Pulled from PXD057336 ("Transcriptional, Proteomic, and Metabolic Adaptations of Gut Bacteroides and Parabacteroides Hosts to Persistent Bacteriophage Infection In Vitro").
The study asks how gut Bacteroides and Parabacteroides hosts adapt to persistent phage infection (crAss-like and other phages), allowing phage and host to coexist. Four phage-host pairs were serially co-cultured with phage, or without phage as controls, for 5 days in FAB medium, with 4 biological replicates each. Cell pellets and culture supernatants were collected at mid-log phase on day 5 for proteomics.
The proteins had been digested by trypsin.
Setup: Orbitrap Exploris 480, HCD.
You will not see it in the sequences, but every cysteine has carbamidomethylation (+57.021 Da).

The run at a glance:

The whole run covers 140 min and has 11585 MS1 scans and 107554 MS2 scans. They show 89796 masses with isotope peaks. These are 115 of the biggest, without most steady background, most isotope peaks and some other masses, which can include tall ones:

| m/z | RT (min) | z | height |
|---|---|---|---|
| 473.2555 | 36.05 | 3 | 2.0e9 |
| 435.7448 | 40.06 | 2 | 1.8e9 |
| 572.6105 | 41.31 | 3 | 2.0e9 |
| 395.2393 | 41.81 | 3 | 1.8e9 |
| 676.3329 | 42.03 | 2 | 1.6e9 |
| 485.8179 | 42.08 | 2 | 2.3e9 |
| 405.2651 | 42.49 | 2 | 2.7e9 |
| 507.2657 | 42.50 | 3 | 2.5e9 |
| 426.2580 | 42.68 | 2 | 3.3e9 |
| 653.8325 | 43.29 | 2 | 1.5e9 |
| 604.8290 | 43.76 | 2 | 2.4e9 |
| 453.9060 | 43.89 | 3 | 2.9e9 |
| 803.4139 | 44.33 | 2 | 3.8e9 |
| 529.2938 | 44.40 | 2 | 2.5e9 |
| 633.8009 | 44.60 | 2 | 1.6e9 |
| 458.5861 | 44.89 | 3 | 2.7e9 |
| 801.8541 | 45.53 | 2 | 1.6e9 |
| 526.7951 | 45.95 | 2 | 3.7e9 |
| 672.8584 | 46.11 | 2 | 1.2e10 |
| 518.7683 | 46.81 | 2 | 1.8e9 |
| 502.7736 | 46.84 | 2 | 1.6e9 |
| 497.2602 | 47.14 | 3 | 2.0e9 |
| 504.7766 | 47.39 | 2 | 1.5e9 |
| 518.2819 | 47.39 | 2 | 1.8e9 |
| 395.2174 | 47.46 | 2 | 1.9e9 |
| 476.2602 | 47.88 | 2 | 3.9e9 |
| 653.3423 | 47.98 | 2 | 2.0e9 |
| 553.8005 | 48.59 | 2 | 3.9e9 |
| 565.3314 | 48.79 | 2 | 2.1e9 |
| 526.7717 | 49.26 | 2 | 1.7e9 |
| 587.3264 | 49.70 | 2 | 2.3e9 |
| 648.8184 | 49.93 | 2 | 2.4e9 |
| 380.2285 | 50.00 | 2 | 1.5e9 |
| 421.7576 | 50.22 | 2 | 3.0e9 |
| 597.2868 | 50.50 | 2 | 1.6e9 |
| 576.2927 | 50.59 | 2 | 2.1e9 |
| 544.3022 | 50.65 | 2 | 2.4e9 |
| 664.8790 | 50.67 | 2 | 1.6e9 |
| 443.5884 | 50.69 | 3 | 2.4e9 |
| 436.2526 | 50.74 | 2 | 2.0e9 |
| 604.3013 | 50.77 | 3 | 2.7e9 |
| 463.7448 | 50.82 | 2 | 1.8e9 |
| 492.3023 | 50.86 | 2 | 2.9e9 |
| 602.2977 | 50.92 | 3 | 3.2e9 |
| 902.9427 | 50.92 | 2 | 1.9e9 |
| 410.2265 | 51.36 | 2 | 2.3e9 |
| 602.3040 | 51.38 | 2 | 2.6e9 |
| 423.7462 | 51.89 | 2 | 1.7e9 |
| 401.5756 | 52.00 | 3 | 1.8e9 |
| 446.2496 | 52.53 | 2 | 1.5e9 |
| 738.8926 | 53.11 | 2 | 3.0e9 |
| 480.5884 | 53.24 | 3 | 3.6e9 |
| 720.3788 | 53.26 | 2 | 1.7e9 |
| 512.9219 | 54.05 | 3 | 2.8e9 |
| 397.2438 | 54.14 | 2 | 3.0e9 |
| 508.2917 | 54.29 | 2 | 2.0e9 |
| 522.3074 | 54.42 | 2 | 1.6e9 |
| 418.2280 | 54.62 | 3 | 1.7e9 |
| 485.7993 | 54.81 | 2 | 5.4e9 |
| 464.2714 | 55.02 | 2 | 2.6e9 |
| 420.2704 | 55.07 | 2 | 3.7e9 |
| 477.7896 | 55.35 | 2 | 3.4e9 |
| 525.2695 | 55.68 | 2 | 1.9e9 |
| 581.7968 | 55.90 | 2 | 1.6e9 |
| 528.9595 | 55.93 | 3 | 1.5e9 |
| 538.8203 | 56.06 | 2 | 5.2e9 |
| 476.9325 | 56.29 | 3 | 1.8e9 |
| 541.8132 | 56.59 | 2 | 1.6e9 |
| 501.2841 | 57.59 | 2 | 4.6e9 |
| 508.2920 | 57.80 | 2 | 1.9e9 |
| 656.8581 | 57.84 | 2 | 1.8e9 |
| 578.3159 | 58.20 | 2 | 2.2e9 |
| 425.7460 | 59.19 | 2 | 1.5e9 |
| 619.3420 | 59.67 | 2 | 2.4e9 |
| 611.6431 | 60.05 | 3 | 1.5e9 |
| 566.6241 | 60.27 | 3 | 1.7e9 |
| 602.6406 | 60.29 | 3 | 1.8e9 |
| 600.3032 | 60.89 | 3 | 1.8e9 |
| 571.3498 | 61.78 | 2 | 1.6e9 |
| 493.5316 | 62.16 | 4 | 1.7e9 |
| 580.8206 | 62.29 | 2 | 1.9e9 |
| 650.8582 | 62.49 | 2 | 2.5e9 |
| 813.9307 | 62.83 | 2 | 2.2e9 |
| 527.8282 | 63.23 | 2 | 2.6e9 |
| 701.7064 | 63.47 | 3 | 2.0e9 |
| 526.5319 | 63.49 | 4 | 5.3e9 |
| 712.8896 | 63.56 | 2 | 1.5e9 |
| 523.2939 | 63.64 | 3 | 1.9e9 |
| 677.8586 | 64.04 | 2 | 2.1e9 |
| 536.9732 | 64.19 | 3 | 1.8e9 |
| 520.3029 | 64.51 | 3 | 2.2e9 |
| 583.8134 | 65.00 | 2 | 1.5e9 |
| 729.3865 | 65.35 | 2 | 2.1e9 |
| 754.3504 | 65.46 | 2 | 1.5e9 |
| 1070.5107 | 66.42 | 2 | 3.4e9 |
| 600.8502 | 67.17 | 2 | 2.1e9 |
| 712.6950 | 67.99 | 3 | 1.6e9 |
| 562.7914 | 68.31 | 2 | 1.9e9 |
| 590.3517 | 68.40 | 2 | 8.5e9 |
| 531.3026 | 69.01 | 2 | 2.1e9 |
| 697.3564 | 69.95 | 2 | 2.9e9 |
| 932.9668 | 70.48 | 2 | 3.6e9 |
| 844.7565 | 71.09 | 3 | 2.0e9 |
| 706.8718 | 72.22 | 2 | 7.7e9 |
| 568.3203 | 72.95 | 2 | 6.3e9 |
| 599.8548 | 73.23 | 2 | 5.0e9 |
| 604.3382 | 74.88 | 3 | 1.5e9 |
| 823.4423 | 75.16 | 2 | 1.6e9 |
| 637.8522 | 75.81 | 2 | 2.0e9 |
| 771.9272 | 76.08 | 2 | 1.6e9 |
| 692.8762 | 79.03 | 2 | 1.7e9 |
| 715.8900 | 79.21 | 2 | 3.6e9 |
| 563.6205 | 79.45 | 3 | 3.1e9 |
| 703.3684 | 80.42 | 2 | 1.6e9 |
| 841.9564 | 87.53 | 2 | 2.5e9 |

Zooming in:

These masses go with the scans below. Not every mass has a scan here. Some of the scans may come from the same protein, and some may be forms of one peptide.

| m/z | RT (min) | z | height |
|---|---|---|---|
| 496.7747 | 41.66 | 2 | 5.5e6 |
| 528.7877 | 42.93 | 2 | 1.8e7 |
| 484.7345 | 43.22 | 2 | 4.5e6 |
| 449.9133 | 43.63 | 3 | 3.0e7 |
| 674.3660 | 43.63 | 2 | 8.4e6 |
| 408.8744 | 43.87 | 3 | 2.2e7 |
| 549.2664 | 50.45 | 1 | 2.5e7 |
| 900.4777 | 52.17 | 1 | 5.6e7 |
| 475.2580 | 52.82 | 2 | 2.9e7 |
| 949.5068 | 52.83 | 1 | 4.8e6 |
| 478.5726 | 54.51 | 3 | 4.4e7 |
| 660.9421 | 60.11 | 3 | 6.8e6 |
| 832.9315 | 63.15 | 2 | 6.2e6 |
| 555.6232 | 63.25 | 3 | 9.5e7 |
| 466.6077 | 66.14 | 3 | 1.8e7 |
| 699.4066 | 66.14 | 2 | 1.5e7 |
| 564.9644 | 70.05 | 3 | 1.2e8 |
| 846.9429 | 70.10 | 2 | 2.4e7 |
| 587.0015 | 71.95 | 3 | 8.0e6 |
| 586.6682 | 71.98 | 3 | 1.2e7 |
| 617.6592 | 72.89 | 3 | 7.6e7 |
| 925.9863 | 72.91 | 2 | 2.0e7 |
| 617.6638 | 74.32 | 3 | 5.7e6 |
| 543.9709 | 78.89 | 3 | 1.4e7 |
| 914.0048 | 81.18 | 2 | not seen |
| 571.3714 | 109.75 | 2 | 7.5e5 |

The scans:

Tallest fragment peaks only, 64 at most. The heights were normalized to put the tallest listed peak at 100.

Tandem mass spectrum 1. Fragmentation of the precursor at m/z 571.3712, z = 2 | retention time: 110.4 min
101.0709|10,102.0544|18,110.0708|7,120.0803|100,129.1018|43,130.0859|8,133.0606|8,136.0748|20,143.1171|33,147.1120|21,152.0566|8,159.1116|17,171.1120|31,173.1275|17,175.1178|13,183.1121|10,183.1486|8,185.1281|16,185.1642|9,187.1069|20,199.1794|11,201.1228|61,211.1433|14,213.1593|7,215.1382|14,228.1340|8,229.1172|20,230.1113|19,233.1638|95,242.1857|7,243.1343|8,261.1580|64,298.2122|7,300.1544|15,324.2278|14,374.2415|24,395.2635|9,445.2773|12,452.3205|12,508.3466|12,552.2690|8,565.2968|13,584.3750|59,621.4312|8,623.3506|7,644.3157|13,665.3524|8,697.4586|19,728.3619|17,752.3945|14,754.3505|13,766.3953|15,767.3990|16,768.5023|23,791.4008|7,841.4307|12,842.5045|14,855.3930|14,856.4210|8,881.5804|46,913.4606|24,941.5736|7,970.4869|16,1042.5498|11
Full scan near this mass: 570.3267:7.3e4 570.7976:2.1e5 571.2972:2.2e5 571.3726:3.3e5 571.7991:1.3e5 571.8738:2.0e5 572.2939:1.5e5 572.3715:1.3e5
Top candidate: FIIALPLLKN 99%
Ions assigned:
m/z 120.0803: imm. F
m/z 133.0606: y1
m/z 233.1638: a2
m/z 261.1580: b2
m/z 298.2122: IIA internal
m/z 324.2278: LPL internal
m/z 374.2415: b3
m/z 395.2635: IALP internal
m/z 445.2773: b4
m/z 452.3205: PLLK internal
m/z 584.3750: y5
m/z 697.4586: y6
m/z 768.5023: b7
m/z 881.5804: b8
Probably co-isolated: VAELYAAFEK, 2+, precursor 570.80. Ions: y1 147.1120, b2 171.1120, b3 300.1544, y5 565.2968, y6 728.3619, y8 970.4869

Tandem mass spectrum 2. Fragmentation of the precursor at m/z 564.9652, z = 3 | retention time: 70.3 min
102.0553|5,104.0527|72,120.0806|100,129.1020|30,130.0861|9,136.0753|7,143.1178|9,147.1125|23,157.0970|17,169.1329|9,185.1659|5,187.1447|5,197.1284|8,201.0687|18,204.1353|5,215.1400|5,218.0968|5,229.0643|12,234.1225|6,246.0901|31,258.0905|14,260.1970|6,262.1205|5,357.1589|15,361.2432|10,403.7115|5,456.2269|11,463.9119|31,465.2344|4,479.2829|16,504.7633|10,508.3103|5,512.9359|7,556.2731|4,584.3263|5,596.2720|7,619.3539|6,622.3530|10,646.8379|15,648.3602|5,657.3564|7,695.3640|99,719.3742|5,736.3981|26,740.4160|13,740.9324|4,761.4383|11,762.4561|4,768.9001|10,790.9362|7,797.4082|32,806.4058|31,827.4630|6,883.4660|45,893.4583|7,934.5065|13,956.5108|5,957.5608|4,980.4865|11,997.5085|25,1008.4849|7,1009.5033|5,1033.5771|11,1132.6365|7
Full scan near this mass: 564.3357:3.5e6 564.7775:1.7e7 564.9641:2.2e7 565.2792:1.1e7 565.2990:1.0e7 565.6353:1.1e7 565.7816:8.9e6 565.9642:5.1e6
Top candidate: VGFPCVVKPLMSSSGK 99%
Ions assigned:
m/z 104.0527: imm. M
m/z 120.0806: imm. F
m/z 129.1020: a2
m/z 130.0861: y1-NH3
m/z 147.1125: y1
m/z 157.0970: b2
m/z 204.1353: y2
m/z 258.0905: PC internal
m/z 357.1589: PCV internal
m/z 403.7115: y8(2+)
m/z 456.2269: PCVV internal
m/z 463.9119: y13(3+)
m/z 465.2344: y5
m/z 512.9359: y14(3+)
m/z 584.3263: PCVVK internal
m/z 596.2720: y6
m/z 646.8379: y12(2+)
m/z 695.3640: y13(2+)
m/z 768.9001: y14(2+)
m/z 797.4082: y15(2+)
m/z 806.4058: y8
m/z 934.5065: y9
m/z 1033.5771: y10
m/z 1132.6365: y11
Probably co-isolated: MNFNNFTIK, 2+, precursor 564.78. Ions: b2 246.0901, y2 260.1970, y3 361.2432, y4 508.3103, y5 622.3530, y6 736.3981, y7 883.4660, y8 997.5085

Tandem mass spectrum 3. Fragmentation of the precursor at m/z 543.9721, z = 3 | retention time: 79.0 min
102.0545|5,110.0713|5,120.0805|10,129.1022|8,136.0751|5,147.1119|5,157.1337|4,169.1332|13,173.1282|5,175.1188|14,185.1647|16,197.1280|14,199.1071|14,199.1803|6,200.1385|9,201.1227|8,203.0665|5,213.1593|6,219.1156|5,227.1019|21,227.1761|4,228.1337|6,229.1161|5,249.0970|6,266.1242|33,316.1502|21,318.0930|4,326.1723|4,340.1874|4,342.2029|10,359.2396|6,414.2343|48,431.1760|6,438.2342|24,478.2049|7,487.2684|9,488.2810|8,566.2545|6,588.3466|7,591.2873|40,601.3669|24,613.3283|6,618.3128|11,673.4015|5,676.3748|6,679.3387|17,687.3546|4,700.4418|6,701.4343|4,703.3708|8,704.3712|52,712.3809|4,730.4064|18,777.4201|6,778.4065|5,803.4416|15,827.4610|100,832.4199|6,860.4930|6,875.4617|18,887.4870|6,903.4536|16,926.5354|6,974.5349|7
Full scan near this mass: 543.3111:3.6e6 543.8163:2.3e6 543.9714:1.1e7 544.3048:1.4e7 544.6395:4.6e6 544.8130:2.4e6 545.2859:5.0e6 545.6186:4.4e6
Top candidate: HQPDIIVPEIEAIR 99%
Ions assigned:
m/z 102.0545: imm. E
m/z 110.0713: imm. H
m/z 169.1332: VP-CO internal
m/z 175.1188: y1
m/z 185.1647: IV-CO internal
m/z 197.1280: VP internal
m/z 199.1071: PE-CO internal
m/z 199.1803: II-CO internal
m/z 201.1227: DI-CO internal
m/z 213.1593: IV internal
m/z 227.1019: PE internal
m/z 227.1761: II internal
m/z 229.1161: DI internal
m/z 249.0970: b2-NH3
m/z 266.1242: b2
m/z 326.1723: PDI internal
m/z 340.1874: PEI internal
m/z 342.2029: DII internal
m/z 359.2396: y3
m/z 414.2343: y7(2+)
m/z 478.2049: b4
m/z 488.2810: y4
m/z 591.2873: b5
m/z 601.3669: y5
m/z 676.3748: a6
m/z 704.3712: b6
m/z 730.4064: y6
m/z 803.4416: b7
m/z 827.4610: y7
m/z 926.5354: y8

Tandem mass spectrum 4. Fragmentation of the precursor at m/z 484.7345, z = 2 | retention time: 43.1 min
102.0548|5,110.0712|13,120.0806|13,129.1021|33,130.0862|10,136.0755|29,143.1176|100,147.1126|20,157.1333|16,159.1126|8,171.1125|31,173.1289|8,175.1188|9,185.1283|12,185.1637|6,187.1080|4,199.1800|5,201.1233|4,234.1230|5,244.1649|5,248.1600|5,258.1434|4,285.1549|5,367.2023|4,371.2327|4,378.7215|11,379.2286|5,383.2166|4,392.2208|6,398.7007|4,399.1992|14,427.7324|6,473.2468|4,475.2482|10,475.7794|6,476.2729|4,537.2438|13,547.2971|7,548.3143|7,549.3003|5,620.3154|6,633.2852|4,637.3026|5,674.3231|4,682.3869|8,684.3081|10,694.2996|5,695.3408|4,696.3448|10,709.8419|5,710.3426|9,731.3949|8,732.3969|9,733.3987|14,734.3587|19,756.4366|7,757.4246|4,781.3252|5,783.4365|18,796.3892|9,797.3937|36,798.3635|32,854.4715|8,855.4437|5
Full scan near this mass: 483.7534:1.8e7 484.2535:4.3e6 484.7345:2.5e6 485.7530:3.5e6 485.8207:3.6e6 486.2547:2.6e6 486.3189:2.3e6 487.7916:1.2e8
Top candidate: AVNFTM[Oxidation]NR 99%
Ions assigned:
m/z 120.0806: imm. F
m/z 143.1176: a2
m/z 171.1125: b2
m/z 175.1188: y1
m/z 285.1549: b3
m/z 473.2468: y4-CH4SO
m/z 537.2438: y4
m/z 620.3154: y5-CH4SO
m/z 684.3081: y5
m/z 734.3587: y6-CH4SO
m/z 781.3252: y6-NH3

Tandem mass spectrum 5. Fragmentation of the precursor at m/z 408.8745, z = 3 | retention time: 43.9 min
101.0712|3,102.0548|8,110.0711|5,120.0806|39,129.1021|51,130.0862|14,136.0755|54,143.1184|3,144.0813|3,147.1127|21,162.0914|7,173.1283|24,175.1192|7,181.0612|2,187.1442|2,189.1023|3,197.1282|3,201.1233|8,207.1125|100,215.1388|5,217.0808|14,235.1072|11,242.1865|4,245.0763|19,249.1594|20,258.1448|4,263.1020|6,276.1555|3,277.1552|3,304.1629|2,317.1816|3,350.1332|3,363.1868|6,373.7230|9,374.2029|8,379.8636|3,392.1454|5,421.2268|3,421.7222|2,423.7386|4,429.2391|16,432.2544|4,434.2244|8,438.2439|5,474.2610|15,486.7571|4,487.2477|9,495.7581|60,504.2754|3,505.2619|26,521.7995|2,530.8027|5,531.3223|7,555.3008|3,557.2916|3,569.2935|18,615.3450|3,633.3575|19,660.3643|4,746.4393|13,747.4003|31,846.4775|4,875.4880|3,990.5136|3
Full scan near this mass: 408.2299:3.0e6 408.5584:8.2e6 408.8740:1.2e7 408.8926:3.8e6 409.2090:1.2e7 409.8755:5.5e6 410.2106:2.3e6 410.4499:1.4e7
Top candidate: SFDELKAASEK 99%
Ions assigned:
m/z 102.0548: imm. E
m/z 120.0806: imm. F
m/z 129.1021: y1-H2O
m/z 130.0862: y1-NH3
m/z 147.1127: y1
m/z 207.1125: a2
m/z 217.0808: SE internal
m/z 235.1072: b2
m/z 242.1865: LK internal
m/z 245.0763: DE internal
m/z 258.1448: y2-H2O
m/z 263.1020: FD internal
m/z 276.1555: y2
m/z 317.1816: y6(2+)
m/z 350.1332: b3
m/z 363.1868: y3
m/z 373.7230: y7(2+)
m/z 379.8636: y10(3+)
m/z 392.1454: FDE internal
m/z 429.2391: y8-H2O(2+)
m/z 434.2244: y4
m/z 438.2439: y8(2+)
m/z 486.7571: y9-H2O(2+)
m/z 487.2477: y5-H2O
m/z 495.7581: y9(2+)
m/z 505.2619: y5
m/z 569.2935: y10(2+)
m/z 615.3450: y6-H2O
m/z 633.3575: y6
m/z 746.4393: y7
m/z 875.4880: y8
m/z 990.5136: y9
Probably co-isolated: YLTVSEVKER, 3+, precursor 408.56. Ions: y1 175.1192, b2 277.1552, y2 304.1629, y3 432.2544, y4 531.3223, y5 660.3643, y6 747.4003

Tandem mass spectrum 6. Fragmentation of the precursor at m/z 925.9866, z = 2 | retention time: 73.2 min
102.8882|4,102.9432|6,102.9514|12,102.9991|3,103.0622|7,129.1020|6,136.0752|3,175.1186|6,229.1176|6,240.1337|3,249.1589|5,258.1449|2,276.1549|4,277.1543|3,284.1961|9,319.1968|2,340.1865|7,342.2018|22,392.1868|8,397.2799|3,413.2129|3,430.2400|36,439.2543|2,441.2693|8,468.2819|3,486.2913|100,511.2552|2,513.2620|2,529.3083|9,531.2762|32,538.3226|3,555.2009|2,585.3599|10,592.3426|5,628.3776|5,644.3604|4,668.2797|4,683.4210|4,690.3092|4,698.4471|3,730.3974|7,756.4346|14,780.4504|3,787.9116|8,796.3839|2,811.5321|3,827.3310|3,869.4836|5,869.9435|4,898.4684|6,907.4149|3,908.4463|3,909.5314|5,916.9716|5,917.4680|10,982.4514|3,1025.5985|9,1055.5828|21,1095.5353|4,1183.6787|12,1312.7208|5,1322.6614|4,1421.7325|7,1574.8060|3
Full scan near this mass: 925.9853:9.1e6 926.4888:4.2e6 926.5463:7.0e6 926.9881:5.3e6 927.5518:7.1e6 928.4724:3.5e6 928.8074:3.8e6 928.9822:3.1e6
Top candidate: LYDFEKEGIQVVPSAR 99%
Ions assigned:
m/z 136.0752: imm. Y
m/z 175.1186: y1
m/z 249.1589: a2
m/z 277.1543: b2
m/z 413.2129: y4-NH3
m/z 430.2400: y4
m/z 529.3083: y5
m/z 592.3426: y11(2+)
m/z 628.3776: y6
m/z 730.3974: y13(2+)
m/z 756.4346: y7
m/z 787.9116: y14(2+)
m/z 796.3839: b6
m/z 907.4149: b7-H2O
m/z 916.9716: p-H2O(2+)
m/z 917.4680: p-NH3(2+)
m/z 982.4514: b8
m/z 1055.5828: y10
m/z 1095.5353: b9
m/z 1183.6787: y11
m/z 1312.7208: y12
m/z 1322.6614: b11
m/z 1421.7325: b12
m/z 1574.8060: y14

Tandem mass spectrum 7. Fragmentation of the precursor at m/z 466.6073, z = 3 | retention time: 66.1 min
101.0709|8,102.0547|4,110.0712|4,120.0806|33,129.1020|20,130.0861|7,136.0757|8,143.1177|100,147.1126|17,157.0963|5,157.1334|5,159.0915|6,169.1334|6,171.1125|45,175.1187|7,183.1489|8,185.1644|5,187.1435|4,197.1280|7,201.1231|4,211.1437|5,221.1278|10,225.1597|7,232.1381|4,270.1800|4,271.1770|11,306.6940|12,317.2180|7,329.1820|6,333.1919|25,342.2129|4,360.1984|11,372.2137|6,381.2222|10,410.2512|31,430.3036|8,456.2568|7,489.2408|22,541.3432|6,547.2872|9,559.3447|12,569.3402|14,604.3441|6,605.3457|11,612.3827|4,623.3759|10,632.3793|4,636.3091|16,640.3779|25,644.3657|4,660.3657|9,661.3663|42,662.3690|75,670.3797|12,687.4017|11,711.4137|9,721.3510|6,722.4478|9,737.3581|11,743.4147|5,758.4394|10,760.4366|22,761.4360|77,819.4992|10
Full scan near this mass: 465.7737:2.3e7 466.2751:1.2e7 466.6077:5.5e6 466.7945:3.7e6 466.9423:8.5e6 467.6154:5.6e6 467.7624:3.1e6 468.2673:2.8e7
Top candidate: AIRDLAAQELGLK 99%
Ions assigned:
m/z 101.0709: imm. Q
m/z 102.0547: imm. E
m/z 129.1020: y1-H2O
m/z 130.0861: y1-NH3
m/z 147.1126: y1
m/z 157.1334: a2
m/z 317.2180: y3
m/z 430.3036: y4
m/z 456.2568: b4
m/z 541.3432: a5
m/z 559.3447: y5
m/z 569.3402: b5
m/z 612.3827: a6
m/z 640.3779: b6
m/z 670.3797: y6-NH3
m/z 687.4017: y6
m/z 711.4137: b7
m/z 758.4394: y7
Probably co-isolated: KDVFGITFEQGR, 3+, precursor 466.24. Ions: y1 175.1187, y2 232.1381, y3 360.1984, y4 489.2408, b5 547.2872, y5 636.3091, y6 737.3581

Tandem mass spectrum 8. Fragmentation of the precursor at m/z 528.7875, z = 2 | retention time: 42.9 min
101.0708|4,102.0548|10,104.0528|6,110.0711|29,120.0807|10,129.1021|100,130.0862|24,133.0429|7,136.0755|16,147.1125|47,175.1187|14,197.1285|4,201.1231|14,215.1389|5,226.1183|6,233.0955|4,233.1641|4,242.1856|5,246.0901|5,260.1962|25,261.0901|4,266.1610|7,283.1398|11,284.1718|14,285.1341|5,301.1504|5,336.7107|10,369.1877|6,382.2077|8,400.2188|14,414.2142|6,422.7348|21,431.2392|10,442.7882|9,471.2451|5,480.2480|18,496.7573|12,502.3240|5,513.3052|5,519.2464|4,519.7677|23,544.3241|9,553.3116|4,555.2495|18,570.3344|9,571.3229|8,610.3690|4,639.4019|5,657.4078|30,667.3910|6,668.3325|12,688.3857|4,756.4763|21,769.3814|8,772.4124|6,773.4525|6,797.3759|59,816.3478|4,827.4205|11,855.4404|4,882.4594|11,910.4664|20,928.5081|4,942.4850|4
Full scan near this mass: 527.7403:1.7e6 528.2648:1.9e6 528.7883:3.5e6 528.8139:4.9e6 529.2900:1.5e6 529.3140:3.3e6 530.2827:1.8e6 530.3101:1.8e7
Top candidate: RPDADLELK 99%
Ions assigned:
m/z 102.0548: imm. E
m/z 129.1021: y1-H2O
m/z 130.0862: y1-NH3
m/z 147.1125: y1
m/z 242.1856: y2-H2O
m/z 260.1962: y2
m/z 369.1877: b3
m/z 471.2451: DLEL internal
m/z 502.3240: y4
m/z 555.2495: b5
m/z 668.3325: b6
m/z 688.3857: y6
m/z 769.3814: a7
m/z 797.3759: b7
m/z 882.4594: y8-H2O
m/z 910.4664: b8
Probably co-isolated: GDKVLIFHK, 2+, precursor 528.81. Ions: y2 284.1718, b3 301.1504, b4 400.2188, y3 431.2392, b5 513.3052, y4 544.3241, y5 657.4078, y6 756.4763, b7 773.4525

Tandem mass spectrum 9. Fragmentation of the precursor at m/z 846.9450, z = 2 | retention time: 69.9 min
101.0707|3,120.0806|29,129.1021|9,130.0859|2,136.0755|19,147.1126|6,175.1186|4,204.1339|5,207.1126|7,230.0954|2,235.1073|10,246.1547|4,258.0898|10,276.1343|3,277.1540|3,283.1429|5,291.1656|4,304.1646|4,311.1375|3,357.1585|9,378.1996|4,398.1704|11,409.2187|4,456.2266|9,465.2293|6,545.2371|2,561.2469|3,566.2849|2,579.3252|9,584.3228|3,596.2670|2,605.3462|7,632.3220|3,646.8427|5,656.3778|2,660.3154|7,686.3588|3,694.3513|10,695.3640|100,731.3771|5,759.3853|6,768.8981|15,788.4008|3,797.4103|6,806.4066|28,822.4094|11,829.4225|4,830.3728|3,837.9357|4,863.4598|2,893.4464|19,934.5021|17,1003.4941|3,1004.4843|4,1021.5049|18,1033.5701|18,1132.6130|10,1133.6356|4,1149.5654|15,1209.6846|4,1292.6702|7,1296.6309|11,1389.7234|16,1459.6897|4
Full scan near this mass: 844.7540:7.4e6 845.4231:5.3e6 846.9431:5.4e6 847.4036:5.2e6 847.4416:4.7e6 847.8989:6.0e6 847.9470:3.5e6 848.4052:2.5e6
Same neutral mass as scan 2, in a different charge state and at about the same time. The peaks in common include that scan's y6, y8, y9, y10, y12(2+), y13(2+), y14(2+) and y15(2+).
Top candidate: VGFPCVVKPLMSSSGK 99%
Ions assigned:
m/z 120.0806: imm. F
m/z 129.1021: a2
m/z 130.0859: y1-NH3
m/z 147.1126: y1
m/z 204.1339: y2
m/z 230.0954: PC-CO internal
m/z 258.0898: PC internal
m/z 291.1656: y3
m/z 304.1646: b3
m/z 357.1585: PCV internal
m/z 378.1996: y4
m/z 456.2266: PCVV internal
m/z 465.2293: y5
m/z 561.2469: b5
m/z 584.3228: PCVVK internal
m/z 596.2670: y6
m/z 632.3220: a6
m/z 646.8427: y12(2+)
m/z 660.3154: b6
m/z 686.3588: y13-H2O(2+)
m/z 695.3640: y13(2+)
m/z 759.3853: b7
m/z 768.8981: y14(2+)
m/z 788.4008: y8-H2O
m/z 797.4103: y15(2+)
m/z 806.4066: y8
m/z 837.9357: p-H2O(2+)
m/z 934.5021: y9
m/z 1033.5701: y10
m/z 1292.6702: y12
m/z 1389.7234: y13

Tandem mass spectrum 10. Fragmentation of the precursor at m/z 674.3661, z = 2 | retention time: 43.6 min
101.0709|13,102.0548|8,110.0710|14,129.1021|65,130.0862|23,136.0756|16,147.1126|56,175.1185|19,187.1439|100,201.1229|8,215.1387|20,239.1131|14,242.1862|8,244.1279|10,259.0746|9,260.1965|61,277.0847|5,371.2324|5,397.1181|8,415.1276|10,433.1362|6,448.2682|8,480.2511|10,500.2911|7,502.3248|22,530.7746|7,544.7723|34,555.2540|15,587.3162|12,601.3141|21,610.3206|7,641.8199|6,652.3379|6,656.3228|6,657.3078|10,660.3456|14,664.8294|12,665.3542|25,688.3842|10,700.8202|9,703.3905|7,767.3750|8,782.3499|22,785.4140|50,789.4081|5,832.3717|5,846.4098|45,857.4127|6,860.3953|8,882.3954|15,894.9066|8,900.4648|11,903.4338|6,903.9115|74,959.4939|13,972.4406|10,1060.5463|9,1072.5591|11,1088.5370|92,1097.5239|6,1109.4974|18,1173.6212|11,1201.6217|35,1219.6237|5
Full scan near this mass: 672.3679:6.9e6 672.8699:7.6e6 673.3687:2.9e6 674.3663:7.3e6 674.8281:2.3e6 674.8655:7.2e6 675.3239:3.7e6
Compared with scan 8, this peptide measures about 291.16 Da heavier. Shared peaks include that scan's y1, y2, y4 and y6. Shifted by that mass: that scan's b3 to 660.3456 (b5 here), b5 to 846.4098 (b7 here), b6 to 959.4939 (b8 here), b7 to 1088.5370 (b9 here), b8 to 1201.6217 (b10 here).
Top candidate: YKRPDADLELK 99%
Ions assigned:
m/z 102.0548: imm. E
m/z 129.1021: y1-H2O
m/z 130.0862: y1-NH3
m/z 136.0756: imm. Y
m/z 147.1126: y1
m/z 242.1862: y2-H2O
m/z 260.1965: y2
m/z 371.2324: y3-H2O
m/z 448.2682: b3
m/z 480.2511: b8(2+)
m/z 502.3248: y4
m/z 544.7723: b9(2+)
m/z 601.3141: b10(2+)
m/z 660.3456: b5
m/z 688.3842: y6
m/z 846.4098: b7
m/z 900.4648: y8
m/z 959.4939: b8
m/z 1060.5463: a9
m/z 1088.5370: b9
m/z 1173.6212: a10
m/z 1201.6217: b10

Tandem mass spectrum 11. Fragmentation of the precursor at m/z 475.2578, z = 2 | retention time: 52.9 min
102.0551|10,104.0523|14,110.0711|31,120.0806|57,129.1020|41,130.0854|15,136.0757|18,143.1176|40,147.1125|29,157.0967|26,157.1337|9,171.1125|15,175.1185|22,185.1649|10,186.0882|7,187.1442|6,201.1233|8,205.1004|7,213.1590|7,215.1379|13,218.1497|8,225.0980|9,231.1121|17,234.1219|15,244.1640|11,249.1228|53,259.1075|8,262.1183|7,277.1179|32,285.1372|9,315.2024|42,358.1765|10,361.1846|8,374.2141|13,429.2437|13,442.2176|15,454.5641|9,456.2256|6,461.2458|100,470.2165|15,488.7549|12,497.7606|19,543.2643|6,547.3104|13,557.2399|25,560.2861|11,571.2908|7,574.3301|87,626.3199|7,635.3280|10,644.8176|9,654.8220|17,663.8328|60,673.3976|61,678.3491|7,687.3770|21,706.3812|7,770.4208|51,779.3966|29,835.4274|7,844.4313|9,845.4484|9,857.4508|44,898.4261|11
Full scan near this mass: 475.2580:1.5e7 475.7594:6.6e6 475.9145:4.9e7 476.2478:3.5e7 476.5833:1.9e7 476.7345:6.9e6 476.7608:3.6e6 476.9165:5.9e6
Top candidate: EFVISAQR 99%
Ions assigned:
m/z 102.0551: a1
m/z 120.0806: imm. F
m/z 175.1185: y1
m/z 249.1228: a2
m/z 259.1075: b2-H2O
m/z 277.1179: b2
m/z 358.1765: b3-H2O
m/z 374.2141: y3
m/z 461.2458: y4
m/z 574.3301: y5
m/z 673.3976: y6
Probably co-isolated: VGGAFHSPLMNPAK, 3+, precursor 475.91. Ions: y1 147.1125, b2 157.0967, y2 218.1497, y3 315.2024, y4 429.2437, y5 560.2861, y7 770.4208, y8 857.4508

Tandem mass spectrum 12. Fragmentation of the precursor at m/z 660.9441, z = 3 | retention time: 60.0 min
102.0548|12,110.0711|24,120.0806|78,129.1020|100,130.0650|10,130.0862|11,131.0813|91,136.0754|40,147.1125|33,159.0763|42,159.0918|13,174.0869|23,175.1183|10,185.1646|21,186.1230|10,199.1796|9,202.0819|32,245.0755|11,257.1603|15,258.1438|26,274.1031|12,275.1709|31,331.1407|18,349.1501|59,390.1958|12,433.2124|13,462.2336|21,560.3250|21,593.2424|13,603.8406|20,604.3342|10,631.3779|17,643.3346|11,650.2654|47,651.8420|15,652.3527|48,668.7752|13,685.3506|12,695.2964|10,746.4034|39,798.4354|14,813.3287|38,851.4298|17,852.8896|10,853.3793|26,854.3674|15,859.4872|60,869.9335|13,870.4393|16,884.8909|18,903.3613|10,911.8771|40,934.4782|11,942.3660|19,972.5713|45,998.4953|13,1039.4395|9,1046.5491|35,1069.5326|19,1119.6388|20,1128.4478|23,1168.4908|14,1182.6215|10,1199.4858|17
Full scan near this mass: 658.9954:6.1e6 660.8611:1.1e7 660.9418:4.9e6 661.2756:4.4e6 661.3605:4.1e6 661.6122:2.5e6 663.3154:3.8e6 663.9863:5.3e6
Top candidate: SADELEHAWEYGCNGSR 99%
Ions assigned:
m/z 102.0548: imm. E
m/z 110.0711: imm. H
m/z 131.0813: a2
m/z 136.0754: imm. Y
m/z 159.0763: b2
m/z 159.0918: imm. W
m/z 175.1183: y1
m/z 274.1031: b3
m/z 433.2124: y4
m/z 593.2424: y5
m/z 650.2654: y6
m/z 668.7752: y11(2+)
m/z 813.3287: y7
m/z 853.3793: b8
m/z 854.3674: y14(2+)
m/z 903.3613: y15-NH3(2+)
m/z 911.8771: y15(2+)
m/z 942.3660: y8
m/z 1039.4395: b9
m/z 1128.4478: y9
m/z 1168.4908: b10
m/z 1199.4858: y10
Probably co-isolated: NSFLLDKIDQK, 2+, precursor 660.86. Ions: y1 147.1125, b2 202.0819, y2 275.1709, b3 349.1501, y3 390.1958, b4 462.2336, y5 631.3779, y6 746.4034, y7 859.4872, y8 972.5713, b9 1046.5491, y9 1119.6388

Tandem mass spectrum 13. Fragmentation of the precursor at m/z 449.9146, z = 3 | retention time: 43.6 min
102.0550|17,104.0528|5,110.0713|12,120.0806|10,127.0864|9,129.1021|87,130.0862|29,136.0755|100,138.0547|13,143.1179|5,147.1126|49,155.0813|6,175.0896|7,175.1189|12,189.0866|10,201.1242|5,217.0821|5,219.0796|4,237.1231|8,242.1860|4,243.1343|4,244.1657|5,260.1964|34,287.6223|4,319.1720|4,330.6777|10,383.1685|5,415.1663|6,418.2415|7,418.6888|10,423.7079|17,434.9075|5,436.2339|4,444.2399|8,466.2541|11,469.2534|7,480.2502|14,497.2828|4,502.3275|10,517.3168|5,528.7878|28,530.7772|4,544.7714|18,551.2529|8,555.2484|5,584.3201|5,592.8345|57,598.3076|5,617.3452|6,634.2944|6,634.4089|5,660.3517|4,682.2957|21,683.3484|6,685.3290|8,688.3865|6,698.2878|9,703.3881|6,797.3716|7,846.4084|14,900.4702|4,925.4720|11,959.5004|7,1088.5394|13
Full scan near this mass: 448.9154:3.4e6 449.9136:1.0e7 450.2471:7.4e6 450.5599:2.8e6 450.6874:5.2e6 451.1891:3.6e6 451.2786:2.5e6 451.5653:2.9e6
The same neutral mass as scan 10, at another charge and at about the same time. Recurring here: that scan's b8(2+), b9, b9(2+), y1, y2, y4, y6 and y8.
Top candidate: YKRPDADLELK 99%
Ions assigned:
m/z 102.0550: imm. E
m/z 129.1021: y1-H2O
m/z 130.0862: y1-NH3
m/z 136.0755: imm. Y
m/z 147.1126: y1
m/z 242.1860: y2-H2O
m/z 243.1343: LE internal
m/z 260.1964: y2
m/z 330.6777: b5(2+)
m/z 423.7079: b7(2+)
m/z 444.2399: p-NH3(3+)
m/z 480.2502: b8(2+)
m/z 497.2828: KRPD internal
m/z 502.3275: y4
m/z 528.7878: y9(2+)
m/z 544.7714: b9(2+)
m/z 584.3201: y10-NH3(2+)
m/z 592.8345: y10(2+)
m/z 617.3452: y5
m/z 660.3517: b5
m/z 688.3865: y6
m/z 846.4084: b7
m/z 900.4702: y8
m/z 959.5004: b8
m/z 1088.5394: b9

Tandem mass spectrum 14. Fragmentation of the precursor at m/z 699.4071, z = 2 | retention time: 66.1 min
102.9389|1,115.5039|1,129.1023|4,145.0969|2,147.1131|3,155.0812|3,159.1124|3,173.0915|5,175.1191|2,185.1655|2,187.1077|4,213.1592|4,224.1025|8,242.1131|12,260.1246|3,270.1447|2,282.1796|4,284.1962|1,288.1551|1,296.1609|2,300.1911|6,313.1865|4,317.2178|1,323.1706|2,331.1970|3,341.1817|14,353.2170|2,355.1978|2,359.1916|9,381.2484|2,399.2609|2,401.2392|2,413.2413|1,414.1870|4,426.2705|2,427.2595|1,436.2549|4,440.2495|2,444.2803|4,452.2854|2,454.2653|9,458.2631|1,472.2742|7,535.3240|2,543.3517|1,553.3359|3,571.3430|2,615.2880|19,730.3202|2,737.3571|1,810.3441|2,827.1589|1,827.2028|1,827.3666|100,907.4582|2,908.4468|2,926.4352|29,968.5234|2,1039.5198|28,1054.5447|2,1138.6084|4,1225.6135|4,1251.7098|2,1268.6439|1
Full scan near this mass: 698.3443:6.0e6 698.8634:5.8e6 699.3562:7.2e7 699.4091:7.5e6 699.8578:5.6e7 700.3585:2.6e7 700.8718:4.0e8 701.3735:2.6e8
Top candidate: AIRDLAAQELGLK 90%
Ions assigned:
m/z 129.1023: y1-H2O
m/z 147.1131: y1
m/z 300.1911: y3-NH3
m/z 317.2178: y3
m/z 968.5234: b9
m/z 1138.6084: b11
m/z 1251.7098: b12
Probably co-isolated: ATSVLVPDGYGYR, 2+, precursor 699.36. Ions: b2 173.0915, y1 175.1191, b3 260.1246, b4 359.1916, b5 472.2742, b6 571.3430, y5 615.2880, y6 730.3202, y7 827.3666, y8 926.4352, y9 1039.5198

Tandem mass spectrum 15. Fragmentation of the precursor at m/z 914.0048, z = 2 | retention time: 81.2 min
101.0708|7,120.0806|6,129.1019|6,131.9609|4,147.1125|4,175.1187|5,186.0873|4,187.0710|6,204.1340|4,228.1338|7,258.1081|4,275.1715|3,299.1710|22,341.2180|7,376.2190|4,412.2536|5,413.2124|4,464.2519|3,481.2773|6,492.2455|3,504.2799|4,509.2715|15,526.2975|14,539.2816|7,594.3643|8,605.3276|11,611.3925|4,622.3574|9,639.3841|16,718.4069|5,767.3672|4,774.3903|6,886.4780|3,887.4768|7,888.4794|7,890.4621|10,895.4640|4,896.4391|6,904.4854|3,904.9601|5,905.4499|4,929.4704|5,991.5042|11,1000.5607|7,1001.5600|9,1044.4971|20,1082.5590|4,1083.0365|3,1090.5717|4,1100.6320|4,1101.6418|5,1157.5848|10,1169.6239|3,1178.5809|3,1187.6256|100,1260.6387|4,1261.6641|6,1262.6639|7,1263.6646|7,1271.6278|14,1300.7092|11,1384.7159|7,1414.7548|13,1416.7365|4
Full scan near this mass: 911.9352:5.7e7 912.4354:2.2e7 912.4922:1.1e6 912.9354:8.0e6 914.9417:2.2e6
Top candidate: no confident match
Several fragments fit a peptide of similar m/z: IGQLNLPVTGDITTGQAK, 2+, precursor 913.50. Ions: y1 147.1125, b3 299.1710, b4 412.2536, y5 504.2799, b5 526.2975, y6 605.3276, b6 639.3841, y7 718.4069, y9 890.4621, y10 991.5042, y11 1090.5717, y12 1187.6256, y13 1300.7092, y14 1414.7548

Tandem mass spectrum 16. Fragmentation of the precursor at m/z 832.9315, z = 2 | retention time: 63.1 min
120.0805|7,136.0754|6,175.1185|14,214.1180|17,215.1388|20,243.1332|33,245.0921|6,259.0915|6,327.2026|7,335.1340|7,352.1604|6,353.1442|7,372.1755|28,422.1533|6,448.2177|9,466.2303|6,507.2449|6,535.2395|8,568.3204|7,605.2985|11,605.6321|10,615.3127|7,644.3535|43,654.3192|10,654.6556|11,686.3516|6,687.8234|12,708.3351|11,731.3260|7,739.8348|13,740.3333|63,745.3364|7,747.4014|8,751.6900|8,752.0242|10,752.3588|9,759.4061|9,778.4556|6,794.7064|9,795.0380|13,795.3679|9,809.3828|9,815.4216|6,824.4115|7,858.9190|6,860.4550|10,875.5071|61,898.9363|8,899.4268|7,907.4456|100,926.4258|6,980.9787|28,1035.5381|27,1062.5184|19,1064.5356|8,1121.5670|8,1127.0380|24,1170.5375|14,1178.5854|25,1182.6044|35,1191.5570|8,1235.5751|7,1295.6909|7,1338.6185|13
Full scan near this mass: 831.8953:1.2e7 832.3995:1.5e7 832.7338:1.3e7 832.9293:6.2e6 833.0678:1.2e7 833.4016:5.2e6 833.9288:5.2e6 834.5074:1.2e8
Top candidate: NGPTLFCPPIGHVQK 99%
Ions assigned:
m/z 120.0805: imm. F
m/z 352.1604: b4-H2O
m/z 353.1442: b4-NH3
m/z 466.2303: b5-NH3
m/z 568.3204: y5
m/z 747.4014: y13(2+)
m/z 778.4556: y7
m/z 824.4115: p-NH3(2+)
m/z 875.5071: y8
m/z 1035.5381: y9
m/z 1182.6044: y10
m/z 1295.6909: y11

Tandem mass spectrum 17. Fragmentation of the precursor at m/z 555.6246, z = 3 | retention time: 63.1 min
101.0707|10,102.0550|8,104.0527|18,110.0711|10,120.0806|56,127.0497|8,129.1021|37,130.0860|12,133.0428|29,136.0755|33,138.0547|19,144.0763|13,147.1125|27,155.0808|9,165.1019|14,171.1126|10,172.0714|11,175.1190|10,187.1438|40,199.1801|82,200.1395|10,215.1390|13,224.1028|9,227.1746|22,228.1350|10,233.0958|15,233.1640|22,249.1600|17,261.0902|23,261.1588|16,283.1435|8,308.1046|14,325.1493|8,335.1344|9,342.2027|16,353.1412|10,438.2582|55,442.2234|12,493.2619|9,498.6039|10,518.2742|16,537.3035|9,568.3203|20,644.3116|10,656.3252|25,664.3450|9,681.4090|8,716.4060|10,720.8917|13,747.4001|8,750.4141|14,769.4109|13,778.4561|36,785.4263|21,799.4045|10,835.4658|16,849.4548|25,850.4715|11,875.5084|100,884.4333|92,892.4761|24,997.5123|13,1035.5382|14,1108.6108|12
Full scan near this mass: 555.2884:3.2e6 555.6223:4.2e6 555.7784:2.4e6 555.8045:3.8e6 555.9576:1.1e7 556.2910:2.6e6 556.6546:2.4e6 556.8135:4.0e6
The same neutral mass as scan 16, at another charge and at about the same time. Recurring here: that scan's y5, y7, y8, y9 and y13(2+).
Top candidate: NGPTLFCPPIGHVQK 99%
Ions assigned:
m/z 101.0707: imm. Q
m/z 110.0711: imm. H
m/z 120.0806: imm. F
m/z 129.1021: y1-H2O
m/z 130.0860: y1-NH3
m/z 133.0428: imm. C(cam)
m/z 144.0763: a2
m/z 147.1125: y1
m/z 172.0714: b2
m/z 353.1412: b4-NH3
m/z 438.2582: y8(2+)
m/z 498.6039: y13(3+)
m/z 518.2742: y9(2+)
m/z 568.3203: y5
m/z 681.4090: y6
m/z 747.4001: y13(2+)
m/z 778.4561: y7
m/z 875.5084: y8
m/z 1035.5382: y9

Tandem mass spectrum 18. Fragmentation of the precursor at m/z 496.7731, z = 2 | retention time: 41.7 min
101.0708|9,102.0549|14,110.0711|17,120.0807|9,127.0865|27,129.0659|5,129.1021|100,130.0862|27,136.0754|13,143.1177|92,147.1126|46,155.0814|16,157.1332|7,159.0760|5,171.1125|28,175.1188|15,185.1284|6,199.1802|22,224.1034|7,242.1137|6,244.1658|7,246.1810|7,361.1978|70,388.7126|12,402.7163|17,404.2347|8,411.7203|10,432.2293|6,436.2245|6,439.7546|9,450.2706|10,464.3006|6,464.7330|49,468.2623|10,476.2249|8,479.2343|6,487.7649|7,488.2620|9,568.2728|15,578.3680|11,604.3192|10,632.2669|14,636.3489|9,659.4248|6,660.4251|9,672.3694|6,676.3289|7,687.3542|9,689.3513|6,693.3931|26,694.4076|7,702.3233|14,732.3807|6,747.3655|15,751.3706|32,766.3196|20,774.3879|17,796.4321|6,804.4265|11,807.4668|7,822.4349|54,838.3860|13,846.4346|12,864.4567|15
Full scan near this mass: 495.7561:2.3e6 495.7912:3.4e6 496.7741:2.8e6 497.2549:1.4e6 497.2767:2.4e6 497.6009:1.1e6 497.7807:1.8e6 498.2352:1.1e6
Top candidate: GLEDKGFVK 99%
Ions assigned:
m/z 102.0549: imm. E
m/z 120.0807: imm. F
m/z 129.1021: y1-H2O
m/z 130.0862: y1-NH3
m/z 143.1177: a2
m/z 147.1126: y1
m/z 171.1125: b2
m/z 246.1810: y2
m/z 402.7163: y7-H2O(2+)
m/z 411.7203: y7(2+)
m/z 450.2706: y4
m/z 468.2623: y8(2+)
m/z 487.7649: p-H2O(2+)
m/z 488.2620: p-NH3(2+)
m/z 578.3680: y5
m/z 693.3931: y6
m/z 747.3655: b7
m/z 804.4265: y7-H2O
m/z 822.4349: y7
m/z 846.4346: b8

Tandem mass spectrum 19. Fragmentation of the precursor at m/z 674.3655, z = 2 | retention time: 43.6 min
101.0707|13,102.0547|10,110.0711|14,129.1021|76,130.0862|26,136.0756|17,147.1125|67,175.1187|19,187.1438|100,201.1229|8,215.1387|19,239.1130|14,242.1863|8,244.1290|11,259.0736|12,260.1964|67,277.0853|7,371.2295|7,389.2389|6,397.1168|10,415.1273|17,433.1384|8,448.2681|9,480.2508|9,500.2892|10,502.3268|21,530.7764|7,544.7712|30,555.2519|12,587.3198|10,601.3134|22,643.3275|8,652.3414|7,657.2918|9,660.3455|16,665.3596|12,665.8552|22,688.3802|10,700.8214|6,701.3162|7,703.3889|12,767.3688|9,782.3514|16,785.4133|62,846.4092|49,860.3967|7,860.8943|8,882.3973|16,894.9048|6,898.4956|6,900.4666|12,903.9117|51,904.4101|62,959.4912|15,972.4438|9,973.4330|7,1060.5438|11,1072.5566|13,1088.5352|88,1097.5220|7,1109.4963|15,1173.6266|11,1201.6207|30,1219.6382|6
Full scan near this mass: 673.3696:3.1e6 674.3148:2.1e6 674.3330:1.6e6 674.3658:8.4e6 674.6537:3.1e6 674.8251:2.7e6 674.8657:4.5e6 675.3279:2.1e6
Same precursor as scan 10 and at about the same time. The peaks in common include scan 10's b9(2+), b10, b10(2+), y1, y2, y4, y6 and y8.
Top candidate: YKRPDADLELK 99%
Ions assigned:
m/z 102.0547: imm. E
m/z 129.1021: y1-H2O
m/z 130.0862: y1-NH3
m/z 136.0756: imm. Y
m/z 147.1125: y1
m/z 242.1863: y2-H2O
m/z 260.1964: y2
m/z 371.2295: y3-H2O
m/z 389.2389: y3
m/z 448.2681: b3
m/z 480.2508: b8(2+)
m/z 502.3268: y4
m/z 544.7712: b9(2+)
m/z 601.3134: b10(2+)
m/z 660.3455: b5
m/z 665.3596: p-H2O(2+)
m/z 665.8552: p-NH3(2+)
m/z 688.3802: y6
m/z 846.4092: b7
m/z 900.4666: y8
m/z 959.4912: b8
m/z 1060.5438: a9
m/z 1088.5352: b9
m/z 1173.6266: a10
m/z 1201.6207: b10

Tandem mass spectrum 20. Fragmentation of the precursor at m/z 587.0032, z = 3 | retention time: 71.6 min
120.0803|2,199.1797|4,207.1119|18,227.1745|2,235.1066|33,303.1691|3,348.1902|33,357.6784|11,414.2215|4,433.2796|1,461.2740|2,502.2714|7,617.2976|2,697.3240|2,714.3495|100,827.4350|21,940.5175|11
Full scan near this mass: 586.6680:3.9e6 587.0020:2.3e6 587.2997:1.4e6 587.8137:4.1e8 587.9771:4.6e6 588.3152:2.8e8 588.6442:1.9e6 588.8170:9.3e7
Top candidate: none found

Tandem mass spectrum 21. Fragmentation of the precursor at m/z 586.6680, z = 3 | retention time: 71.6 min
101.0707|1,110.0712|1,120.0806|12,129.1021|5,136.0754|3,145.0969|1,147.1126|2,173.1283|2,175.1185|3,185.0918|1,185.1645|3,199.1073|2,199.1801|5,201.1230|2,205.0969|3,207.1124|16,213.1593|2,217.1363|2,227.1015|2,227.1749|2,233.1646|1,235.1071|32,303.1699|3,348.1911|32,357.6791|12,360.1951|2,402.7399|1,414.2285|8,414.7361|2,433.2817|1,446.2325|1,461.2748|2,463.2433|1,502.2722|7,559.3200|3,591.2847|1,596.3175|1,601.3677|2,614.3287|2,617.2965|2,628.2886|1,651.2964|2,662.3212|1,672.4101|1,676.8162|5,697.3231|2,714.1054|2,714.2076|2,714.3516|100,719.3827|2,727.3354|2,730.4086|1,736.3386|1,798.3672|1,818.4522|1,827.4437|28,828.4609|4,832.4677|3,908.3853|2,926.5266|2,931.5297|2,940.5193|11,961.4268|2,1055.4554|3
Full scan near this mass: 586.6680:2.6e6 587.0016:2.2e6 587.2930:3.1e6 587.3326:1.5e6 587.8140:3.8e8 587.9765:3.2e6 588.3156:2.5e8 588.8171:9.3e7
Relative to scan 3, the neutral mass is about 128.09 Da heavier. The peaks in common include scan 3's y1, y5, y6 and y8. Shifted by that mass: that scan's b5 to 719.3827 (b6 here), b6 to 832.4677 (b7 here), b7 to 931.5297 (b8 here).
Top candidate: KHQPDIIVPEIEAIR 90%
Ions assigned:
m/z 101.0707: imm. Q
m/z 110.0712: imm. H
m/z 175.1185: y1
m/z 360.1951: b6(2+)
m/z 601.3677: y5
m/z 719.3827: b6
m/z 730.4086: y6
m/z 832.4677: b7
m/z 926.5266: y8
m/z 931.5297: b8
Probably co-isolated: FGVTPSIFGDASDCRK, 3+, precursor 586.28. Ions: y1 147.1126, b2 205.0969, y3 463.2433, y6 736.3386, y8 908.3853, y9 1055.4554

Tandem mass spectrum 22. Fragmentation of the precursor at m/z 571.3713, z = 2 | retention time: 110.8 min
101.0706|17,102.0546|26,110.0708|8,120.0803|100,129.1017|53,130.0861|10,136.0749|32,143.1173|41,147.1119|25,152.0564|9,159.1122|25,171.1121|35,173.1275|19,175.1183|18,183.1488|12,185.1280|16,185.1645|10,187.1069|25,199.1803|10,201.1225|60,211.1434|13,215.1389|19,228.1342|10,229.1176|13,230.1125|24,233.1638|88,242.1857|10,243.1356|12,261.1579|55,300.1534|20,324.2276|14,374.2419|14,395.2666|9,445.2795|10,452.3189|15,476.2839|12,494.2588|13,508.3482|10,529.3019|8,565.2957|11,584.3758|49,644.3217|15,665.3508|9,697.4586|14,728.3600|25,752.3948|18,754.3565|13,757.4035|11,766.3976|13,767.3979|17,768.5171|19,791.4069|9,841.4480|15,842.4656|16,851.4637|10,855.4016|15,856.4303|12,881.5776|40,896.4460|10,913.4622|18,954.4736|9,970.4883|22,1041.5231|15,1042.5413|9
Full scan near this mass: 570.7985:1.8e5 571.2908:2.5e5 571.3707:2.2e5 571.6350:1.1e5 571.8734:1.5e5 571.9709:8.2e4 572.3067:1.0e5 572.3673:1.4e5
The same precursor as scan 1 and at about the same time. Shared peaks include scan 1's b2, b3, b4, b8, y5 and y6.
Top candidate: FIIALPLLKN 99%
Ions assigned:
m/z 120.0803: imm. F
m/z 233.1638: a2
m/z 261.1579: b2
m/z 324.2276: LPL internal
m/z 374.2419: b3
m/z 395.2666: IALP internal
m/z 445.2795: b4
m/z 452.3189: PLLK internal
m/z 584.3758: y5
m/z 697.4586: y6
m/z 881.5776: b8
Probably co-isolated: VAELYAAFEK, 2+, precursor 570.80. Ions: y1 147.1119, b2 171.1121, b3 300.1534, y4 494.2588, y5 565.2957, y6 728.3600, y7 841.4480, y8 970.4883, y9 1041.5231

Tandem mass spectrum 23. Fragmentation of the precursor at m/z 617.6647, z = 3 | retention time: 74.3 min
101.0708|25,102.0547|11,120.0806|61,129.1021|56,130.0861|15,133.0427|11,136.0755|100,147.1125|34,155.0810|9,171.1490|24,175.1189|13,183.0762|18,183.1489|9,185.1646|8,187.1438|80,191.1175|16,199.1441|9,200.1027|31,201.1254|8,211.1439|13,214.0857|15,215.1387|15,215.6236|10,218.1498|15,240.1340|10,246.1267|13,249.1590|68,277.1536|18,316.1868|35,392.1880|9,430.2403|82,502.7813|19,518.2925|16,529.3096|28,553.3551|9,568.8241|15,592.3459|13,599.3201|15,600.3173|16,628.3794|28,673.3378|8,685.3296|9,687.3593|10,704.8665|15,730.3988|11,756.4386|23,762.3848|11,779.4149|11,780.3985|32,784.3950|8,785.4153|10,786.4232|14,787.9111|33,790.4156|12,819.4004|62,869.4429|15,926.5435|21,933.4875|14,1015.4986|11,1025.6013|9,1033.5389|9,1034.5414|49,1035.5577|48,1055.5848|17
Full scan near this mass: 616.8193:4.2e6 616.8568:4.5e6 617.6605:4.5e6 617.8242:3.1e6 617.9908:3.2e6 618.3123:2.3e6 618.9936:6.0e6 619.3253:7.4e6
Same neutral mass as scan 6, at another charge. The peaks in common include scan 6's y4, y5, y6, y7, y10, y11(2+), y13(2+) and y14(2+).
Top candidate: LYDFEKEGIQVVPSAR 90%
Ions assigned:
m/z 101.0708: imm. Q
m/z 102.0547: imm. E
m/z 120.0806: imm. F
m/z 136.0755: imm. Y
m/z 175.1189: y1
m/z 215.6236: y4(2+)
m/z 249.1590: a2
m/z 277.1536: b2
m/z 430.2403: y4
m/z 529.3096: y5
m/z 592.3459: y11(2+)
m/z 628.3794: y6
m/z 730.3988: y13(2+)
m/z 756.4386: y7
m/z 787.9111: y14(2+)
m/z 869.4429: y15(2+)
m/z 926.5435: y9
m/z 1055.5848: y10

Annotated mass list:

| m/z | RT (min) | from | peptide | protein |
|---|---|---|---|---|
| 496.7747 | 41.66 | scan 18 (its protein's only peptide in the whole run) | GLEDKGFVK | BlaI/MecI/CopY family transcriptional regulator (A0AB37MAZ6) (rests on one peptide) |
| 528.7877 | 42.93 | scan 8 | RPDADLELK | histidine kinase (A0A6N2VLL6) |
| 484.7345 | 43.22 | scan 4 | AVNFTM[Oxidation]NR | purT |
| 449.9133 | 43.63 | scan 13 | YKRPDADLELK | histidine kinase (A0A6N2VLL6) |
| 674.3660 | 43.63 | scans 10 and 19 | YKRPDADLELK | histidine kinase (A0A6N2VLL6) |
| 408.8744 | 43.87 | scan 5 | SFDELKAASEK | purT |
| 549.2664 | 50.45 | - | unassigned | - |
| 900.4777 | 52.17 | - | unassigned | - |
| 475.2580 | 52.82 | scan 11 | EFVISAQR | purT |
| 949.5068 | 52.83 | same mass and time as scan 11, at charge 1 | EFVISAQR | purT |
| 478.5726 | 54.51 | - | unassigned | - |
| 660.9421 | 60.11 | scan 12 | SADELEHAWEYGCNGSR | purT |
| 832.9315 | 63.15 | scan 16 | NGPTLFCPPIGHVQK | purT |
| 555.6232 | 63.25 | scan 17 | NGPTLFCPPIGHVQK | purT |
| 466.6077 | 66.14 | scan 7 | AIRDLAAQELGLK | purT |
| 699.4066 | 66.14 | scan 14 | AIRDLAAQELGLK | purT |
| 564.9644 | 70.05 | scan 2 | VGFPCVVKPLMSSSGK | purT |
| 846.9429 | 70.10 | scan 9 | VGFPCVVKPLMSSSGK | purT |
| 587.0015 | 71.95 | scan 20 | unassigned | - |
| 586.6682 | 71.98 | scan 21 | KHQPDIIVPEIEAIR | purT |
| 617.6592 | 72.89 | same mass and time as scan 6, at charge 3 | LYDFEKEGIQVVPSAR | purT |
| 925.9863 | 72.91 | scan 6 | LYDFEKEGIQVVPSAR | purT |
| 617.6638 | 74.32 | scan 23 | LYDFEKEGIQVVPSAR | purT |
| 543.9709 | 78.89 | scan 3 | HQPDIIVPEIEAIR | purT |
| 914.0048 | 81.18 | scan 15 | unassigned | - |
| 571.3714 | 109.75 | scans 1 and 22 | FIIALPLLKN | histidine kinase (A0A6N2VLL6) |

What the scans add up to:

- Scans 1, 8, 10, 13, 19 and 22: 3 peptides of histidine kinase (phoR_6, A0A6N2VLL6, Bacteroides intestinalis). These scans cover residues 417-427 and 504-513 of its 513 residues.
- Scans 2, 3, 4, 5, 6, 7, 9, 11, 12, 14, 16, 17, 21 and 23: 10 peptides of Formate-dependent phosphoribosylglycinamide formyltransferase (purT, A0AAQ0LQ91, Bacteroides intestinalis). These scans cover residues 15-22, 62-76, 80-103, 105-117, 126-152, 159-175 and 202-216 of its 388 residues.